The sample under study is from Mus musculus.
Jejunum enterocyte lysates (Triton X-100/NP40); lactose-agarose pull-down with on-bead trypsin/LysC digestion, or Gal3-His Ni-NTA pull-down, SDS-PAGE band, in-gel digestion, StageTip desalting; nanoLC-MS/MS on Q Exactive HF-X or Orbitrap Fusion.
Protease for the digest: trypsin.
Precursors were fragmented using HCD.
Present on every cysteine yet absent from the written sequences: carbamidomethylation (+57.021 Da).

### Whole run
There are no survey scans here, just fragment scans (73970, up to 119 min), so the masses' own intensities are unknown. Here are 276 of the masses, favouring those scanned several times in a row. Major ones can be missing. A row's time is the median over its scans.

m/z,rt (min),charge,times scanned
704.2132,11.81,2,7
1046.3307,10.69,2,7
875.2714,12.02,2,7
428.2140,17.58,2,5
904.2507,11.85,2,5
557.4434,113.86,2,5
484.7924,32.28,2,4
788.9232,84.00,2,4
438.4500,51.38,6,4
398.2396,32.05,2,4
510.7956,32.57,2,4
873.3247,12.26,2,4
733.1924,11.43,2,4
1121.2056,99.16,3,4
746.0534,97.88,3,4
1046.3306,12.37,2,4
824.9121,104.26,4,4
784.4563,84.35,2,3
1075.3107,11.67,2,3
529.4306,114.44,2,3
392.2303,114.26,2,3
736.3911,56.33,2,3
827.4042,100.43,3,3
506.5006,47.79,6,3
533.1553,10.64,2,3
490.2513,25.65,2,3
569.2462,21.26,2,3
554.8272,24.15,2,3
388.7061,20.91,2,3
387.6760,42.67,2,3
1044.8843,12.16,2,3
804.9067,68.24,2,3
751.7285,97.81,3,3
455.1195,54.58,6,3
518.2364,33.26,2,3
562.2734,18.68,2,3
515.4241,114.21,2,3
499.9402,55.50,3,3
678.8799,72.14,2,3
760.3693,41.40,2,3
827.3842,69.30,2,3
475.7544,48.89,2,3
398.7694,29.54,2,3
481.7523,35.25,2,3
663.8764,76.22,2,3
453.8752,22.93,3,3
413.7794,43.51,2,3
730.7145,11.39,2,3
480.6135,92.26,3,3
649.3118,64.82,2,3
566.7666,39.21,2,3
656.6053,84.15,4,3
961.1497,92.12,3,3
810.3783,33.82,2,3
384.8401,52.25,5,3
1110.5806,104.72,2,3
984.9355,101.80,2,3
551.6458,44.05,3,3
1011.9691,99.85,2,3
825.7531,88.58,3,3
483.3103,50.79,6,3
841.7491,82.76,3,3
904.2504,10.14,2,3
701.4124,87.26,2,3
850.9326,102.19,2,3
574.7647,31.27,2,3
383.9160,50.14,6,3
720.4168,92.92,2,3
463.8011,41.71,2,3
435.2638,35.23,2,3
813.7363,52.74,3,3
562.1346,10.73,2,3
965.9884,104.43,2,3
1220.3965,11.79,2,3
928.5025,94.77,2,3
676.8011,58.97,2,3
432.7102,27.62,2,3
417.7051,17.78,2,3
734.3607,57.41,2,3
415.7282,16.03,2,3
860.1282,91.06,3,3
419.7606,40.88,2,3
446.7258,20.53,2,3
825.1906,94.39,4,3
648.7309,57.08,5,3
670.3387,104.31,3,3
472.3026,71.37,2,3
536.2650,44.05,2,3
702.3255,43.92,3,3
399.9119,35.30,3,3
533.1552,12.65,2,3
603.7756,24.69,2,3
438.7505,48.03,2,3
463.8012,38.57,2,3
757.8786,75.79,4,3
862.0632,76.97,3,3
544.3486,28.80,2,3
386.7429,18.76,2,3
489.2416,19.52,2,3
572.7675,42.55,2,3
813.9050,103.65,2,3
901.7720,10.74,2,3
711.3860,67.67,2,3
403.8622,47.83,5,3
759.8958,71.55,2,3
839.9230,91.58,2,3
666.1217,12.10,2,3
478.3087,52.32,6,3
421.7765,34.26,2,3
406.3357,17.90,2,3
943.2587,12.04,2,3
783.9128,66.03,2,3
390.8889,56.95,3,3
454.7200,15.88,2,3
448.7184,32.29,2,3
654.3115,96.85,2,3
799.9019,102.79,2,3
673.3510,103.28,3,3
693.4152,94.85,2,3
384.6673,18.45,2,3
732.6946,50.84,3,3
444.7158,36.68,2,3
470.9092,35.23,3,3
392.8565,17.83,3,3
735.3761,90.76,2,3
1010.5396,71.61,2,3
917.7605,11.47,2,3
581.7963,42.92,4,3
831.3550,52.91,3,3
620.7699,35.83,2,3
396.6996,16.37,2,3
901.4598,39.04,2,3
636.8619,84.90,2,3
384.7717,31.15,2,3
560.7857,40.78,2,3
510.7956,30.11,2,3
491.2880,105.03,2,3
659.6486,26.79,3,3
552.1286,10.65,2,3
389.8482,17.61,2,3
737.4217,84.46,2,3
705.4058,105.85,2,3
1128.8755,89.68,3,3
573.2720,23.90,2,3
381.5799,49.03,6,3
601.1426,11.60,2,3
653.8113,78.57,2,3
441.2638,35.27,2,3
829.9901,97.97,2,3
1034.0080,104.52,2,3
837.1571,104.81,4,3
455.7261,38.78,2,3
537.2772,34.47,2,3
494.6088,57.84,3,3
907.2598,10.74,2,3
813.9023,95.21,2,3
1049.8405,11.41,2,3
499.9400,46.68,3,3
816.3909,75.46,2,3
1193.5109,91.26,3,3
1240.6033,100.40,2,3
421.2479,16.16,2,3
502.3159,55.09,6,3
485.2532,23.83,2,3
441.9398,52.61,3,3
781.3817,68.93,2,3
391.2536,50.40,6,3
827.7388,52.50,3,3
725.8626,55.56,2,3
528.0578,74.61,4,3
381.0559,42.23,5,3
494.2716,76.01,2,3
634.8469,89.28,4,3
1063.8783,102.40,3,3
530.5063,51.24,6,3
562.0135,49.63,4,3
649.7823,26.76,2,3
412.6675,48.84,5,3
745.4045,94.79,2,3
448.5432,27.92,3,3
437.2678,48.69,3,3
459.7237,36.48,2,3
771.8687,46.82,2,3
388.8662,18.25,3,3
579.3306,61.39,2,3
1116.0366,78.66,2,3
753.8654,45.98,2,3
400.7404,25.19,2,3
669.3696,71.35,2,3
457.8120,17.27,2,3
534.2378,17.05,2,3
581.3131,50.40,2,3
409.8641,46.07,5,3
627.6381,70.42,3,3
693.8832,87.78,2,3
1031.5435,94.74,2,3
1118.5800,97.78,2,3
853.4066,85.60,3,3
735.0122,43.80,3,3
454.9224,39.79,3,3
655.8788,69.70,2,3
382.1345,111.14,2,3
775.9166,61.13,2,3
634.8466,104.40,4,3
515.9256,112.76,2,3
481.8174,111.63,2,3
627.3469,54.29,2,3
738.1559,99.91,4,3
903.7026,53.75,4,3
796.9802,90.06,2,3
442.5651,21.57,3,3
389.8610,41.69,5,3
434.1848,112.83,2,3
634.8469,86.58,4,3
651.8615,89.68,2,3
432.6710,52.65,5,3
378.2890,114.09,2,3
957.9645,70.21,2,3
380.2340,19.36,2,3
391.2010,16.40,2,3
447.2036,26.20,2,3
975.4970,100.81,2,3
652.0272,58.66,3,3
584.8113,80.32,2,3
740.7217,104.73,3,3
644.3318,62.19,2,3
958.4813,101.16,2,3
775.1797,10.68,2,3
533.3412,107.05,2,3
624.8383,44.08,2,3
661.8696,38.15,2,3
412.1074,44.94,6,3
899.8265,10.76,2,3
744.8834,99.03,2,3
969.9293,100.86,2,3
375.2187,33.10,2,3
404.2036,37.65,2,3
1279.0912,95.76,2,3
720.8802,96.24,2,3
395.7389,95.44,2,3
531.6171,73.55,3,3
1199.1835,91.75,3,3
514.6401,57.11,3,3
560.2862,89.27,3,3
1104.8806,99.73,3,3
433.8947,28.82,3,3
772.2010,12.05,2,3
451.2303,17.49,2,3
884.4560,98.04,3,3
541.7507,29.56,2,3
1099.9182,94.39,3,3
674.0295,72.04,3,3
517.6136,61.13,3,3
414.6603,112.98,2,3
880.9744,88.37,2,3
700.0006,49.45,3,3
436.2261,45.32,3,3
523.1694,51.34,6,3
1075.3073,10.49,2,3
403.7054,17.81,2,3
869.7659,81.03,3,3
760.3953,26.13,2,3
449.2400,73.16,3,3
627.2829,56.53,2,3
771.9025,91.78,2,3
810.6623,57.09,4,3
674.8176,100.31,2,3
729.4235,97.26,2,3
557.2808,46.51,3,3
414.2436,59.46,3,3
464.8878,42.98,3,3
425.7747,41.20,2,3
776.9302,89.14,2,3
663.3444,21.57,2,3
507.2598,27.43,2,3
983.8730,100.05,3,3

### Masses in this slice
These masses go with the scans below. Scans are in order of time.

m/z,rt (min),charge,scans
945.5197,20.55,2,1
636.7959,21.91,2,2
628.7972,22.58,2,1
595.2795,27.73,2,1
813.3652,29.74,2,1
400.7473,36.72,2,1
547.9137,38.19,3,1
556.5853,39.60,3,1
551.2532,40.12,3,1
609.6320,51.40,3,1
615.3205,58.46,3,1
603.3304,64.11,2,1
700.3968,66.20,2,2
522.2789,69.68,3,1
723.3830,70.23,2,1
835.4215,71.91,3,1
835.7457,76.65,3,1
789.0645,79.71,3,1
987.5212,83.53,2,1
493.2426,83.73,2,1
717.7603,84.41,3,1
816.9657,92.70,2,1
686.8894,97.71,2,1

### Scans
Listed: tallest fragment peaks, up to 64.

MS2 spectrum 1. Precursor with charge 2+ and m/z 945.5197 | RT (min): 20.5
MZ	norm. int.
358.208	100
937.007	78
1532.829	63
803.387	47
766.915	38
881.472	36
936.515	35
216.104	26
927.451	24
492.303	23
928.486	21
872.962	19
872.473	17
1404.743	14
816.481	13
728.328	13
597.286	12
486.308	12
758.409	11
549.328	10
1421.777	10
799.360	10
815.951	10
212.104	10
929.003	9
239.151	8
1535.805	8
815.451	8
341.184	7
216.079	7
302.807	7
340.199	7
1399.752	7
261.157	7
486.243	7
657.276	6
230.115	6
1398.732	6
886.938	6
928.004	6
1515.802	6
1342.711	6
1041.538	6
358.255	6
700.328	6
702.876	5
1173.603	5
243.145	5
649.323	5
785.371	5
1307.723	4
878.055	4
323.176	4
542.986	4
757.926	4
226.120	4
Fragment annotation: y2 (261.157) | y3 (358.208) | y4 (486.308) | y14 (1398.732) | y15 (1535.805) | b4 (492.303) | b5 (549.328) | b8 (816.481) | b14 (1404.743) | b14++ (702.876) | b15 (1532.829) | b15++ (766.915) | b16++ (815.451) | b17++ (872.473) | y2-H2O (243.145) | y3-H2O (340.199) | y3-NH3 (341.184) | y9-H2O (928.486) | b2-NH3 (239.151) | b15-NH3 (1515.802) | b15-H2O++ (757.926) | b15-NH3++ (758.409) | prec-H2O++ (936.515) | prec-NH3++ (937.007) | internal PN (212.104) | b16++ M+1 (815.951)
Proposed peptides:
1. VRVHGPGIQSGTTNKPNK: probable, 90%

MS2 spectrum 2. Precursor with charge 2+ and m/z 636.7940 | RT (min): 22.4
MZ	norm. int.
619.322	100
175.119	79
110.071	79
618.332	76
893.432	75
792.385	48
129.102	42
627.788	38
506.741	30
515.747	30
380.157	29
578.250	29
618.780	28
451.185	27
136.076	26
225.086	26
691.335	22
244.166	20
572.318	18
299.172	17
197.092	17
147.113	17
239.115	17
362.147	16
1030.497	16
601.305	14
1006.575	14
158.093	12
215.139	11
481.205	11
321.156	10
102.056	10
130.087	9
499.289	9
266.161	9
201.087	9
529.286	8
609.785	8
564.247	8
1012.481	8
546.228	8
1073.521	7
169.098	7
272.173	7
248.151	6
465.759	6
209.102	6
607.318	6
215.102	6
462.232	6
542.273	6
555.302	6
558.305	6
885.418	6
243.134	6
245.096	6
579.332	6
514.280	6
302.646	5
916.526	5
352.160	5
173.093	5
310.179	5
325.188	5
Fragment annotation: y1 (175.119) | y5 (578.250) | y6 (691.335) | y7 (792.385) | y8 (893.432) | y9 (1030.497) | y9++ (515.747) | b3 (380.157) | b4 (481.205) | y1-NH3 (158.093) | y9-H2O (1012.481) | y9-H2O++ (506.741) | b2-H2O (225.086) | b3-H2O (362.147) | b5-H2O (564.247) | a2 (215.102) | a3 (352.160) | prec-H2O++ (627.788) | internal AH (209.102) | internal TI (215.139) | internal HT (239.115) | Imm-E (102.056) | Imm-H (110.071)
Proposed peptides:
1. [Acetyl]-EAHTTISSNDR: favoured, 75%
2. something unlisted: outside chance, 25%

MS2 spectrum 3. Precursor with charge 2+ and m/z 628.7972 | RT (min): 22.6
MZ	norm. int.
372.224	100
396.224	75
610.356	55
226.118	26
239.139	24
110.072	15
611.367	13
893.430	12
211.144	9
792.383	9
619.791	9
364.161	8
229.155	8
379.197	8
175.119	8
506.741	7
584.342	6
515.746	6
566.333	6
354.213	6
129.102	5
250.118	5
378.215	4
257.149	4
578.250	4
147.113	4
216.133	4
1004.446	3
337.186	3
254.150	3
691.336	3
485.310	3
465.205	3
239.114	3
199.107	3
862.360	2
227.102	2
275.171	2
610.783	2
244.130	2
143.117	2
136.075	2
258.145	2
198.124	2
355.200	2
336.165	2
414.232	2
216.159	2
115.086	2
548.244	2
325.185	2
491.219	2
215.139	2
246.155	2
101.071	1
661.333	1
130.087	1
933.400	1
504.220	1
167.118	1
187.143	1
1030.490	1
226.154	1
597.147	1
Fragment annotation: y1 (175.119) | y4 (491.219) | y5 (578.250) | y6 (691.336) | y7 (792.383) | y8 (893.430) | y9 (1030.490) | y9++ (515.746) | b2 (227.102) | b3 (364.161) | b4 (465.205) | y9-H2O++ (506.741) | b5-H2O (548.244) | b6-H2O (661.333) | a2 (199.107) | a3 (336.165) | prec-H2O++ (619.791) | Imm-H (110.072)
Proposed peptides:
1. [Delta:H(2)C(2)]-EAHTTISSNDR: favoured, 80%
2. something unlisted: outside chance, 20%

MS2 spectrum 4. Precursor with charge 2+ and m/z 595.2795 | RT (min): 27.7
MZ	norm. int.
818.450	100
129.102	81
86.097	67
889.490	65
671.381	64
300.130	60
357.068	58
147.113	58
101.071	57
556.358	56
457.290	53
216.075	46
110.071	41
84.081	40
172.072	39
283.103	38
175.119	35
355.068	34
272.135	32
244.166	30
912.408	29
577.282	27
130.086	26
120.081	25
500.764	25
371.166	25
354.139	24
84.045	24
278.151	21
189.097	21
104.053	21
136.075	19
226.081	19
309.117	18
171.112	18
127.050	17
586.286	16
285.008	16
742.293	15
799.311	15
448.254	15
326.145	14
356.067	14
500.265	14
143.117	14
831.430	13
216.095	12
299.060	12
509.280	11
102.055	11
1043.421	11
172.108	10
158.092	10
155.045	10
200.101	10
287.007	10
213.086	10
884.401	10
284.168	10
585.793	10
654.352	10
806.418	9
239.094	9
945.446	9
Fragment annotation: y1 (147.113) | y2 (278.151) | y4 (448.254) | b2 (272.135) | b6 (742.293) | b7 (799.311) | b8 (912.408) | b9 (1043.421) | y1-H2O (129.102) | y1-NH3 (130.086) | a8 (884.401) | prec-H2O++ (586.286) | Imm-E-H2O (84.045) | Imm-K-NH3 (84.081) | Imm-L/I (86.097) | Imm-E (102.055) | Imm-M (104.053)
Proposed peptides:
1. RDPEEDGLMK: secure, 99%

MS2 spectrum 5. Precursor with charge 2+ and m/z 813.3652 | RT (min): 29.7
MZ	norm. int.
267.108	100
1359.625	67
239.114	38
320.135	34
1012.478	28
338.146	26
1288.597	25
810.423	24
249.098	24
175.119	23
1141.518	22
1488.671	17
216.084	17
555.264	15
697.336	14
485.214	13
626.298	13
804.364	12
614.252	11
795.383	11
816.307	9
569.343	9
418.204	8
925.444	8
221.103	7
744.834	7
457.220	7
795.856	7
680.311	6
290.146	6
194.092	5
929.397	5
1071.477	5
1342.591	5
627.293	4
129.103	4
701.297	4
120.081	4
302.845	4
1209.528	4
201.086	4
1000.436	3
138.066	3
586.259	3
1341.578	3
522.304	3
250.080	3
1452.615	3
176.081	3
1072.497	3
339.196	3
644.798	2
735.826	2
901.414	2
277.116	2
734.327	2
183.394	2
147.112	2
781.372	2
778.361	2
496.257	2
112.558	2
Fragment annotation: y1 (175.119) | y2 (290.146) | y3 (418.204) | y4 (555.264) | y5 (626.298) | y6 (697.336) | y7 (810.423) | y8 (925.444) | y9 (1012.478) | y10 (1141.518) | y11 (1288.597) | y11++ (644.798) | y12 (1359.625) | y12++ (680.311) | y13 (1488.671) | y13++ (744.834) | b2 (267.108) | b3 (338.146) | b4 (485.214) | b5 (614.252) | b6 (701.297) | b7 (816.307) | b8 (929.397) | b9 (1000.436) | b10 (1071.477) | y12-NH3 (1342.591) | y13-H2O++ (735.826) | b2-H2O (249.098) | b3-H2O (320.135) | a2 (239.114) | a4 (457.220) | a5 (586.259) | prec-H2O++ (804.364) | internal EA (201.086) | internal FE (277.116) | Imm-F (120.081)
Proposed peptides:
1. HEAFESDLAAHQDR: secure, 99%

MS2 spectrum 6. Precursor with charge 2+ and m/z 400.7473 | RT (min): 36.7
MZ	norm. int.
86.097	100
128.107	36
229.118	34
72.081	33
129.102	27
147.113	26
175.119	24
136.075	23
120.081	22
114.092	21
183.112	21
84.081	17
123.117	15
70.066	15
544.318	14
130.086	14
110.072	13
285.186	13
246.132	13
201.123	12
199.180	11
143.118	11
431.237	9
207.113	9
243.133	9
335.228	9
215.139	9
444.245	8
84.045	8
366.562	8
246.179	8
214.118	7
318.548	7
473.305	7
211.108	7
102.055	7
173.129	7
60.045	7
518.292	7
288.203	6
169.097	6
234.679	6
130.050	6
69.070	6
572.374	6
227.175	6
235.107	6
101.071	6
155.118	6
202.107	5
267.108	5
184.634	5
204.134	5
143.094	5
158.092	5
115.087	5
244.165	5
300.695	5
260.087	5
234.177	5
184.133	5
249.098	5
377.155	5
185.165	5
Fragment annotation: y1 (147.113) | y2 (246.179) | y4 (473.305) | y5 (572.374) | b2 (229.118) | y1-H2O (129.102) | y1-NH3 (130.086) | b2-H2O (211.108) | a1 (102.055) | a2 (201.123) | Imm-V (72.081) | Imm-E-H2O (84.045) | Imm-K-NH3 (84.081) | Imm-L/I (86.097)
Proposed peptides:
1. EVVNIVK: probable, 95%

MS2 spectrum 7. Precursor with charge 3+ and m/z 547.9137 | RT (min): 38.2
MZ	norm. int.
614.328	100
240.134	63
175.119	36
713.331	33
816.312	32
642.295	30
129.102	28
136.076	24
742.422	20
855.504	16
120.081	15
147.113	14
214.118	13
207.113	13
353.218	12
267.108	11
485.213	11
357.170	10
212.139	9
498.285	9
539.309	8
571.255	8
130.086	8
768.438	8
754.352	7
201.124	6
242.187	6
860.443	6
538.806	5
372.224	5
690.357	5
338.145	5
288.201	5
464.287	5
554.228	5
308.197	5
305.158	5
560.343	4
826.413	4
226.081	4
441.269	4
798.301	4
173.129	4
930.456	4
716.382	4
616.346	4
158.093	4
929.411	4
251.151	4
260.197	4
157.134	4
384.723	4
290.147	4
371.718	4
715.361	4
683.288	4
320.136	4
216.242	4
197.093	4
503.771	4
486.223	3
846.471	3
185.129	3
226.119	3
Compared with scan 5, the neutral mass is about 16.00 Da heavier. Recurring here: that scan's b2, b3, b4, b7, y1 and y2. Shifted by that mass: scan 5's y4 to 571.255, y5 to 642.295, y6 to 713.331, y7 to 826.413.
Fragment annotation: y1 (175.119) | y2 (290.147) | y4 (571.255) | y5 (642.295) | y6 (713.331) | y6++ (357.170) | y7 (826.413) | b2 (267.108) | b3 (338.145) | b4 (485.213) | b7 (816.312) | y1-NH3 (158.093) | y4-NH3 (554.228) | b3-H2O (320.136) | b7-H2O (798.301) | Imm-F (120.081)
Proposed peptides:
1. HEAFESDLAAH[Oxidation]QDR: favoured, 75%
2. something unlisted: outside chance, 25%

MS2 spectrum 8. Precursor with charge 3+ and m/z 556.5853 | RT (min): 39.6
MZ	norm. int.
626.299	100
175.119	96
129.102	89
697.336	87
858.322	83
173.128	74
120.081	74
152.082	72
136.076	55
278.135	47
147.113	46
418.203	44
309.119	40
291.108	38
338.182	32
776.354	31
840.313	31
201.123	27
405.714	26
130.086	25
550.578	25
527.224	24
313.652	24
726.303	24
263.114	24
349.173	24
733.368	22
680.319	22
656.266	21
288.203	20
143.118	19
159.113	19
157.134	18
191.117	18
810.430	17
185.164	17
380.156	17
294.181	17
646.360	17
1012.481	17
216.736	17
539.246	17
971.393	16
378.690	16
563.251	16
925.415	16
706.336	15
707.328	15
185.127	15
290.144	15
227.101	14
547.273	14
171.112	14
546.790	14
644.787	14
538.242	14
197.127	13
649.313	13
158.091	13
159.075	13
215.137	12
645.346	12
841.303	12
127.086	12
Against scan 5, the neutral mass is about 42.02 Da heavier. Recurring here: scan 5's y1, y2, y3, y5, y6, y7, y9 and y12++. Moved by the same mass: scan 5's b2 to 309.119, b3 to 380.156, b4 to 527.224, b5 to 656.266, b7 to 858.322.
Fragment annotation: y1 (175.119) | y2 (290.144) | y3 (418.203) | y4++ (278.135) | y5 (626.299) | y5++ (313.652) | y6 (697.336) | y6++ (349.173) | y7 (810.430) | y7++ (405.714) | y9 (1012.481) | y12++ (680.319) | b2 (309.119) | b3 (380.156) | b4 (527.224) | b5 (656.266) | b7 (858.322) | y1-NH3 (158.091) | y4-NH3 (538.242) | b2-H2O (291.108) | b7-H2O (840.313) | a1 (152.082) | prec-H2O+++ (550.578) | internal LA-CO (157.134) | internal LA (185.127) | Imm-F (120.081)
Proposed peptides:
1. [Acetyl]-HEAFESDLAAHQDR: favoured, 80%
2. something unlisted: outside chance, 20%

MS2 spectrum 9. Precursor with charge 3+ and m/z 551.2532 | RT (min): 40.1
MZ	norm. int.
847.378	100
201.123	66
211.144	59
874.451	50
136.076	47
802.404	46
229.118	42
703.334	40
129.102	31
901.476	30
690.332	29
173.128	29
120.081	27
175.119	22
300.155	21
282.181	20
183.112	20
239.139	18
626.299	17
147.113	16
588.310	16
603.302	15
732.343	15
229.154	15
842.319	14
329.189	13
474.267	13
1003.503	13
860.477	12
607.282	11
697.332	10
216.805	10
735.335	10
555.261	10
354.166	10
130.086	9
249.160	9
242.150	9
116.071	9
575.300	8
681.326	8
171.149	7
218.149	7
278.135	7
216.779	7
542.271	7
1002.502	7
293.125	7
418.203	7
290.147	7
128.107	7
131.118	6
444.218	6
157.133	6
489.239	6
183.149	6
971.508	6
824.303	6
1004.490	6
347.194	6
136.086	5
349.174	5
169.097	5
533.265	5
Fragment annotation: y1 (175.119) | y2 (290.147) | y3 (418.203) | y4 (555.261) | y4++ (278.135) | y5 (626.299) | y6 (697.332) | y6++ (349.174) | b2 (293.125) | b7 (842.319) | a1 (136.086) | Imm-F (120.081)
Proposed peptides:
1. [Delta:H(2)C(2)]-HEAFESDLAAHQDR: outside chance, 35%
2. something unlisted: favoured, 65%

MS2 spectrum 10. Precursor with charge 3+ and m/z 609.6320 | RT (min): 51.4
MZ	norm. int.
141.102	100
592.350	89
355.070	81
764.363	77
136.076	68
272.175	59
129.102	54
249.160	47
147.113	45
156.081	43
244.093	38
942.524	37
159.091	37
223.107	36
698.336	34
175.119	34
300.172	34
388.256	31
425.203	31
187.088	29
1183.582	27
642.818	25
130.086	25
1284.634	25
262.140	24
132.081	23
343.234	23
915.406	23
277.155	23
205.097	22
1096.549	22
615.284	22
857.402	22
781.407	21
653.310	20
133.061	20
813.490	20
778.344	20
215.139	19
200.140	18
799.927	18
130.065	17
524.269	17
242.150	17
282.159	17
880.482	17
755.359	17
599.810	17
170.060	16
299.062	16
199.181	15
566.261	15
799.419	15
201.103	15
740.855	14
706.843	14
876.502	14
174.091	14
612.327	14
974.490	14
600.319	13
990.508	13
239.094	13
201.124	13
Fragment annotation: y1 (147.113) | y2 (262.140) | y3 (425.203) | y4 (524.269) | y5 (653.310) | y6 (781.407) | y7 (880.482) | y9 (1096.549) | y10 (1183.582) | y11 (1284.634) | y11++ (642.818) | y12++ (706.843) | y13++ (764.363) | y14++ (857.402) | b2 (300.172) | y1-H2O (129.102) | y1-NH3 (130.086) | y12-NH3++ (698.336) | y13-H2O++ (755.359) | b2-H2O (282.159) | a2 (272.175) | Imm-Y (136.076) | Imm-W (159.091)
Proposed peptides:
1. LWDQTSSEVKEVYDK: secure, 99%

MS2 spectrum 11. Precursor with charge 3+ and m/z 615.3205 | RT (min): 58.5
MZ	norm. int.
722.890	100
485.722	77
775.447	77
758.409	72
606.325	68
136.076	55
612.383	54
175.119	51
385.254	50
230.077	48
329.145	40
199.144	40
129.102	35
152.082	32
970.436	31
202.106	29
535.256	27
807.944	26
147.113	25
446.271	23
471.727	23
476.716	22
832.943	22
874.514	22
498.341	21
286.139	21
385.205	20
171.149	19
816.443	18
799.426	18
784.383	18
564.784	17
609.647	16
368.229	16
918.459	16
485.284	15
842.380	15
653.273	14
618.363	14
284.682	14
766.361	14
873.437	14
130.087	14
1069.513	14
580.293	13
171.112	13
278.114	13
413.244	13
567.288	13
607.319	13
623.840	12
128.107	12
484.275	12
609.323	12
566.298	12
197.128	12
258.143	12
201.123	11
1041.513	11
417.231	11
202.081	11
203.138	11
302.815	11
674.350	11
Fragment annotation: y1 (175.119) | y6 (816.443) | y10++ (623.840) | y12++ (722.890) | y13++ (758.409) | y14++ (807.944) | b2 (230.077) | b3 (329.145) | y6-NH3 (799.426) | a2 (202.081) | prec-H2O+++ (609.323) | prec-NH3+++ (609.647) | internal DVA (286.139) | Imm-Y (136.076)
Proposed peptides:
1. NDVAPTLMSVPQYRPR: probable, 90%

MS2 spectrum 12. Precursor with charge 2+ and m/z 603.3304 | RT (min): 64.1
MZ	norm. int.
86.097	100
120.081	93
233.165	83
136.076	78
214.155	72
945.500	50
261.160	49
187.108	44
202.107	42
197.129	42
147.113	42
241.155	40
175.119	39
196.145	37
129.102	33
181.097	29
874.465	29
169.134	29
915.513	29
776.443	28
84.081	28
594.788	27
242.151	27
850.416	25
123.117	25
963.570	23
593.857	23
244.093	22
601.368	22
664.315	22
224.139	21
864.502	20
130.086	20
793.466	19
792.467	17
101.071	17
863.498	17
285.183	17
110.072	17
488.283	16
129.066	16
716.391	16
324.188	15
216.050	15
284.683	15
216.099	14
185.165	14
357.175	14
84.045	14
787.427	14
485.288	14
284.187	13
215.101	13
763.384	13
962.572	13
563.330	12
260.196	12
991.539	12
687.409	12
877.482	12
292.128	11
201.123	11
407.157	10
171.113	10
Fragment annotation: y1 (175.119) | y4 (488.283) | y5 (601.368) | y6 (716.391) | y7 (787.427) | y8 (874.465) | y9 (945.500) | b2 (261.160) | a2 (233.165) | Imm-E-H2O (84.045) | Imm-L/I (86.097) | Imm-F (120.081)
Proposed peptides:
1. LFASADIALER: secure, 99%

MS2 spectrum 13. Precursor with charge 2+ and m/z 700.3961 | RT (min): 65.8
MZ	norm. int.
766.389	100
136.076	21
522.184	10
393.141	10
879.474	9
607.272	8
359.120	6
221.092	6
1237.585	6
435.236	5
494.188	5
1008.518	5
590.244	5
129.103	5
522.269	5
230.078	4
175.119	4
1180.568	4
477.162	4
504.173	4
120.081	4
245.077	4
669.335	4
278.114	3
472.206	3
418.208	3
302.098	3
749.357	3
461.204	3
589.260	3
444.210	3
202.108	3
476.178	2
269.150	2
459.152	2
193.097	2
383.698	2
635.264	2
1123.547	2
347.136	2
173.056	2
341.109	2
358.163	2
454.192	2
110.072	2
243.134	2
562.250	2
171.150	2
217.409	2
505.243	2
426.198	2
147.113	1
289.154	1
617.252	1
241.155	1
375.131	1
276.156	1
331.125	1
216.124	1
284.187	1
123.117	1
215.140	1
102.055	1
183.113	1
Fragment annotation: no assignments
Proposed peptides: not identified

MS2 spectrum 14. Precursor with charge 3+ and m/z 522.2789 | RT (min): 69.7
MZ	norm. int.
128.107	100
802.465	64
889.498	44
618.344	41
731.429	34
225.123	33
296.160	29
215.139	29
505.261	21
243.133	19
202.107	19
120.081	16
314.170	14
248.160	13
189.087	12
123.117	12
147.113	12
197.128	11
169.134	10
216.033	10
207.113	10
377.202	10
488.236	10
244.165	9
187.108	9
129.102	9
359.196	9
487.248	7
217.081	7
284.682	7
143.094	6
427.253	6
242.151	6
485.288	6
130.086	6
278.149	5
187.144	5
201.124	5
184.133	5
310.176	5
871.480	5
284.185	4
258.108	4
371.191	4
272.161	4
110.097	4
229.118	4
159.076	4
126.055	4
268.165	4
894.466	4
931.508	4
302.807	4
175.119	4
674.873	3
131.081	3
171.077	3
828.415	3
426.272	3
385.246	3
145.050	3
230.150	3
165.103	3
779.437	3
Fragment annotation: y1 (147.113) | y2 (310.176) | y6 (779.437) | y7 (894.466) | y11++ (674.873) | b2 (217.081) | y1-H2O (129.102) | y1-NH3 (130.086) | a2 (189.087)
Proposed peptides:
1. SELDLLDIRAEYK: probable, 90%

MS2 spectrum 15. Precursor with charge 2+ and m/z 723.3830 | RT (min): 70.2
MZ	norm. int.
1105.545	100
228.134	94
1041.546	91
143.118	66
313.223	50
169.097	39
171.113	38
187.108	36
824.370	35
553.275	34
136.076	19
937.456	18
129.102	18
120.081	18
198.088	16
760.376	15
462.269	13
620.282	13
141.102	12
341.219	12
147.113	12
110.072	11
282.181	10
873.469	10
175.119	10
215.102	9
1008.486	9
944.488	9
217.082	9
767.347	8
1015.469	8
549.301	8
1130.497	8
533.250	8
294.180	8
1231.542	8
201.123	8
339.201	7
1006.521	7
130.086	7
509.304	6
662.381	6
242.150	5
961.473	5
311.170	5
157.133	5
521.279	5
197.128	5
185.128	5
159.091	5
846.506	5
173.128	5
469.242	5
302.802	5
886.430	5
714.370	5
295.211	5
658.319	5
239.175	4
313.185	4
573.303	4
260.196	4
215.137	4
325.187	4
Fragment annotation: y1 (175.119) | y4 (533.250) | y5 (620.282) | y6 (767.347) | y7 (824.370) | y8 (937.456) | y9 (1008.486) | y10 (1105.545) | y10++ (553.275) | b2 (171.113) | b3 (228.134) | b4 (341.219) | b6 (509.304) | y7-CH4SO (760.376) | y9-CH4SO (944.488) | y10-CH4SO (1041.546) | y10-CH4SO++ (521.279) | a2 (143.118) | a4 (313.223) | prec-H2O++ (714.370) | internal PA-CO (141.102) | internal AL-CO (157.133) | internal PA (169.097) | internal AL (185.128) | internal ALG (242.150) | internal IPA (282.181) | internal GIPA (339.201) | internal PALGFS (573.303) | Imm-F (120.081)
Proposed peptides:
1. AVGIPALGFSPM[Oxidation]NR: secure, 99%

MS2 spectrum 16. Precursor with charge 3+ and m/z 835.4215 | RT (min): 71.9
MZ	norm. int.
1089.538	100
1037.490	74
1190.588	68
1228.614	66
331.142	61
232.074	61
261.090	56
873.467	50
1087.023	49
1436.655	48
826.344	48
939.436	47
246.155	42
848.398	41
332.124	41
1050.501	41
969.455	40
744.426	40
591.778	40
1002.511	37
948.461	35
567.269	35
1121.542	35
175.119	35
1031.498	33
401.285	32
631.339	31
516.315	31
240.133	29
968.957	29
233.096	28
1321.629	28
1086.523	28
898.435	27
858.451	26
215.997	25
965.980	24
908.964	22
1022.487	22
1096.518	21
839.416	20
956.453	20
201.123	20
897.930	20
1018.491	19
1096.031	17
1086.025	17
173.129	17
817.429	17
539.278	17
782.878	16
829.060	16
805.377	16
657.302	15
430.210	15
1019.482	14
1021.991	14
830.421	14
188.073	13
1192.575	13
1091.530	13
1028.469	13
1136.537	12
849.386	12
Fragment annotation: y1 (175.119) | y15++ (908.964) | y16++ (965.980) | y17++ (1031.498) | y18++ (1096.031) | b2 (201.123) | y17-H2O++ (1022.487) | y18-H2O++ (1087.023) | a2 (173.129)
Proposed peptides:
1. ISIEMNGTLEDQLSHLKQYER: probable, 90%

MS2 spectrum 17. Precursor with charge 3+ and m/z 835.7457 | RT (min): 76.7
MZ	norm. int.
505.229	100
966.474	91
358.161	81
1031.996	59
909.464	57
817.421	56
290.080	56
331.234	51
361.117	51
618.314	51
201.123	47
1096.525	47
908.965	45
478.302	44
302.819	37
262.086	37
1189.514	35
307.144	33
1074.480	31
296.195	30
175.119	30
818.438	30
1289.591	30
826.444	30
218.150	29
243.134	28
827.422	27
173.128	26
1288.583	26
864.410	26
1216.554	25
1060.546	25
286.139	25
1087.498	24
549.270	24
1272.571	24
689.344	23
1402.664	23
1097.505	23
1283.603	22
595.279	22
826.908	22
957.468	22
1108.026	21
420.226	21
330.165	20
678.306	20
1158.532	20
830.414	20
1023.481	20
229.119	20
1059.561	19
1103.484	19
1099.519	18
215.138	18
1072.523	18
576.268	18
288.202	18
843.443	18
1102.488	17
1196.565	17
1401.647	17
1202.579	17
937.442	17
Relative to scan 16, this peptide measures about 0.97 Da heavier. Shared peaks include that scan's b2, y1 and y15++. Moved by the same mass, divided by the ion's charge: scan 16's y16++ to 966.474, y17++ to 1031.996, y18++ to 1096.525.
Fragment annotation: y1 (175.119) | y4 (595.279) | y8 (1060.546) | y15++ (908.965) | y16++ (966.474) | y17++ (1031.996) | y18++ (1096.525) | y20++ (1196.565) | b2 (201.123) | y6-H2O (818.438) | y16-H2O++ (957.468) | y17-NH3++ (1023.481) | y18-H2O++ (1087.498) | b3-H2O (296.195) | a2 (173.128) | internal SIE (330.165) | internal LED (358.161) | internal KQY (420.226) | internal KQYE (549.270) | y15++ M+1 (909.464)
Proposed peptides:
1. ISIEMN[Deamidated]GTLEDQLSHLKQYER: probable, 85%
2. something unlisted: outside chance, 15%

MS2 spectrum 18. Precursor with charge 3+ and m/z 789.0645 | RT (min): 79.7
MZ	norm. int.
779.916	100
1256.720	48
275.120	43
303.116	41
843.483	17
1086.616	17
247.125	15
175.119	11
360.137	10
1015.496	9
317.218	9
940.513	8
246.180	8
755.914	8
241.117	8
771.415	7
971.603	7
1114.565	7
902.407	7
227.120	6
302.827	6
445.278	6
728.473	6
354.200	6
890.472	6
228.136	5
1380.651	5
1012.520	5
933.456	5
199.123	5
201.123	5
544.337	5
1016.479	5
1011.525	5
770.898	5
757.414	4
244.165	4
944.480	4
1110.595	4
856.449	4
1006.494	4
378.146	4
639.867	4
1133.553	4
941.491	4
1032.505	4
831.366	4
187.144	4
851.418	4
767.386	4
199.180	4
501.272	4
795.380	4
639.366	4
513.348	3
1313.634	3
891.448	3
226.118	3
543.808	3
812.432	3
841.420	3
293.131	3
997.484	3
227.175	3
Fragment annotation: no assignments
Proposed peptides: not identified

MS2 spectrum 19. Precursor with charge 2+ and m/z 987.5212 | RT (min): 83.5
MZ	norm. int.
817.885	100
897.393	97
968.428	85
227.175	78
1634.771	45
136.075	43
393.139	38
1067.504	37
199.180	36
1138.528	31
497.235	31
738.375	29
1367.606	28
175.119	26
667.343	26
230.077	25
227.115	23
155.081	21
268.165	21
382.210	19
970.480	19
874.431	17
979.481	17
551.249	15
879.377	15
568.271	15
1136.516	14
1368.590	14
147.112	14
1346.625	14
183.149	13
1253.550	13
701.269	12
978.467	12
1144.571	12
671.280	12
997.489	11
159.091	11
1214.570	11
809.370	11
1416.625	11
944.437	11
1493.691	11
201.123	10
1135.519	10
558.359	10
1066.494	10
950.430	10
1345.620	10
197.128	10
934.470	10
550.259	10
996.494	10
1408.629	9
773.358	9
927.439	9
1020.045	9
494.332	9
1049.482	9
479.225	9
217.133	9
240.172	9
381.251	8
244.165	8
Fragment annotation: y2 (227.115) | y6 (701.269) | y8 (897.393) | y9 (968.428) | y10 (1067.504) | y11 (1138.528) | y12 (1253.550) | y13 (1367.606) | y16 (1634.771) | y16++ (817.885) | y17++ (874.431) | b2 (227.175) | b5 (494.332) | y8-H2O (879.377) | y9-H2O (950.430) | y10-H2O (1049.482) | y16-NH3++ (809.370) | b18-NH3++ (934.470) | a2 (199.180) | internal PG (155.081) | internal PV (197.128) | internal VT (201.123) | internal ND (230.077) | internal IPG (268.165) | internal LIPG (381.251) | internal PGIN (382.210) | internal PGIND (497.235) | internal PGINDA (568.271)
Proposed peptides:
1. ILIPGINDAVAPVTDEEHA: probable, 90%

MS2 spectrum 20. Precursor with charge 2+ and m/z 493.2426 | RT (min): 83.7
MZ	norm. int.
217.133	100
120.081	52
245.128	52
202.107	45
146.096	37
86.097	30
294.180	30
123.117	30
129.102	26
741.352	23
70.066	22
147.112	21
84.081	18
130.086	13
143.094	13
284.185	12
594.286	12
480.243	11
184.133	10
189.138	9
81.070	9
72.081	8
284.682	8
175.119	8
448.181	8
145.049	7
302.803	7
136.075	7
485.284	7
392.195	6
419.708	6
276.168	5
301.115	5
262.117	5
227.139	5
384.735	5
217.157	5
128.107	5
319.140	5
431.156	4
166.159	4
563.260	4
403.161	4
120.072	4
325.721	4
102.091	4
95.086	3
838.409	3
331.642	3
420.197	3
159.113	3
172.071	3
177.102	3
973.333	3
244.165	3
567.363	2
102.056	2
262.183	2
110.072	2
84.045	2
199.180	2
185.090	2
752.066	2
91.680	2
Fragment annotation: no assignments
Proposed peptides: no confident match

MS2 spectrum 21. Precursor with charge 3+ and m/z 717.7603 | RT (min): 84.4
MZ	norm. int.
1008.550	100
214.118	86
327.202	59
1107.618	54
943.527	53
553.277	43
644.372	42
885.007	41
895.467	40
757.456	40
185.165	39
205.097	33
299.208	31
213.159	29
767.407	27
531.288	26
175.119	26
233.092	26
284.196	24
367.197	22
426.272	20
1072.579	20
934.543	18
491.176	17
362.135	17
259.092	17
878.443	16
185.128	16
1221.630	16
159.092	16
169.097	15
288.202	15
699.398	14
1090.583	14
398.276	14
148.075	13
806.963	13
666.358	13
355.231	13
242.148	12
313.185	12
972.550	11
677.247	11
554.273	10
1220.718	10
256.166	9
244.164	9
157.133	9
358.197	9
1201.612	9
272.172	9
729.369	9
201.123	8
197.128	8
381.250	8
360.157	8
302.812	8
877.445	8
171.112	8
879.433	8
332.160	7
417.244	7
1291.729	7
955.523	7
Fragment annotation: y1 (175.119) | y2 (272.172) | y14++ (806.963) | y16++ (885.007) | y17++ (934.543) | b2 (171.112) | b3 (284.196) | Imm-W (159.092)
Proposed peptides:
1. LGLVGVNLSLDGVKSWLKPR: probable, 90%
Likely co-fragmented peptide: AAALVLQTIWGYK [z=2] - b3 (214.118) | b4 (327.202) | y3 (367.197) | b5 (426.272) | y4 (553.277) | y5 (666.358) | y6 (767.407) | y7 (895.467) | y8 (1008.550) | y9 (1107.618)

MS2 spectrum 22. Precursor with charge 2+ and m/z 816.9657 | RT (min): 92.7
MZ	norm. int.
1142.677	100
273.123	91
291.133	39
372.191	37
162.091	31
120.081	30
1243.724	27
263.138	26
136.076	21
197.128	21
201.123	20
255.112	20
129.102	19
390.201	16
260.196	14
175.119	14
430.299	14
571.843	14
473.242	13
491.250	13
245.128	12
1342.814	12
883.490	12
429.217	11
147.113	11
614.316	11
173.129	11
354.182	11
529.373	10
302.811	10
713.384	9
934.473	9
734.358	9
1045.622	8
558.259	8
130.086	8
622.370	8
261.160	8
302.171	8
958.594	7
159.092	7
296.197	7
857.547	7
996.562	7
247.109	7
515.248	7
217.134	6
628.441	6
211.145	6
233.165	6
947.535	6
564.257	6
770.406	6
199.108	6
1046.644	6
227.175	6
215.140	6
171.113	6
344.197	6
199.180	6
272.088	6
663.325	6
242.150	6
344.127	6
Fragment annotation: y1 (147.113) | y2 (260.196) | y4 (430.299) | y5 (529.373) | y6 (628.441) | y8 (857.547) | y9 (958.594) | y10 (1045.622) | y11 (1142.677) | y11++ (571.843) | y12 (1243.724) | y12++ (622.370) | y13 (1342.814) | b2 (291.133) | b3 (390.201) | b4 (491.250) | y1-H2O (129.102) | y1-NH3 (130.086) | b2-H2O (273.123) | b3-H2O (372.191) | b4-H2O (473.242) | a1 (162.091) | a2 (263.138) | internal GI (171.113) | internal TV-CO (173.129) | internal TP (199.108) | internal IL-CO (199.180) | internal TV (201.123) | internal IL (227.175) | internal TVT (302.171) | internal PSTTQ (515.248) | internal PSTTQV (614.316) | Imm-F (120.081)
Proposed peptides:
1. [Acetyl]-FTVTPSTTQVVGILK: favoured, 75%
2. something unlisted: outside chance, 25%

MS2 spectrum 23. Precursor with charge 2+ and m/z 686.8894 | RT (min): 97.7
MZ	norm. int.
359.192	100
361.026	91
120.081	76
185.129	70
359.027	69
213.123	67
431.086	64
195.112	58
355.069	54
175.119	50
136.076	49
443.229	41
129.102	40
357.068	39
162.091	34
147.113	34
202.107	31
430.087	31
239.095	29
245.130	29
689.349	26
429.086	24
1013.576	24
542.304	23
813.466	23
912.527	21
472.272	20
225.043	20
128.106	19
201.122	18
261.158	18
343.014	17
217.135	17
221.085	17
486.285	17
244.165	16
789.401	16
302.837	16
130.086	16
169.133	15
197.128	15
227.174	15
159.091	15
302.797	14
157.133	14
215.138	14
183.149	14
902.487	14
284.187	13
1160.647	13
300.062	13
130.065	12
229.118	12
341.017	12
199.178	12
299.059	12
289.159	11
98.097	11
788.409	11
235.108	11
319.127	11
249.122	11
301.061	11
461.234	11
Fragment annotation: y1 (147.113) | y3 (359.192) | y4 (472.272) | y7 (813.466) | y8 (912.527) | y9 (1013.576) | y10 (1160.647) | b2 (213.123) | b4 (461.234) | b6 (689.349) | b7 (788.409) | y1-H2O (129.102) | y1-NH3 (130.086) | b2-H2O (195.112) | b4-H2O (443.229) | b5-H2O (542.304) | a1 (98.097) | a2 (185.129) | Imm-F (120.081)
Proposed peptides:
1. [Delta:H(2)C(2)]-VSFTVEVLLPDK: probable, 90%

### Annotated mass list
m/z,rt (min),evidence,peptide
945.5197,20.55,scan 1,VRVHGPGIQSGTTNKPNK
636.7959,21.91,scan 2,[Acetyl]-EAHTTISSNDR (uncertain)
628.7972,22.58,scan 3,[Delta:H(2)C(2)]-EAHTTISSNDR (uncertain)
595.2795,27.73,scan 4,RDPEEDGLMK
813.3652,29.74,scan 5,HEAFESDLAAHQDR
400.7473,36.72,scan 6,EVVNIVK
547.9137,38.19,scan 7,HEAFESDLAAH[Oxidation]QDR (uncertain)
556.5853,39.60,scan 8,[Acetyl]-HEAFESDLAAHQDR (uncertain)
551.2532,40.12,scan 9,[Delta:H(2)C(2)]-HEAFESDLAAHQDR (only a guess)
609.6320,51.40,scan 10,LWDQTSSEVKEVYDK
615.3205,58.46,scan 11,NDVAPTLMSVPQYRPR
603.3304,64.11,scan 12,LFASADIALER
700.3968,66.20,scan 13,unknown
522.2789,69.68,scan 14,SELDLLDIRAEYK
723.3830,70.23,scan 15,AVGIPALGFSPM[Oxidation]NR
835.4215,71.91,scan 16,ISIEMNGTLEDQLSHLKQYER
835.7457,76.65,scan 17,ISIEMN[Deamidated]GTLEDQLSHLKQYER
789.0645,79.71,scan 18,unknown
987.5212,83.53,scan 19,ILIPGINDAVAPVTDEEHA
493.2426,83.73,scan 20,unknown
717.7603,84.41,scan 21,LGLVGVNLSLDGVKSWLKPR
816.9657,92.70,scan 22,[Acetyl]-FTVTPSTTQVVGILK (uncertain)
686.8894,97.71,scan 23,[Delta:H(2)C(2)]-VSFTVEVLLPDK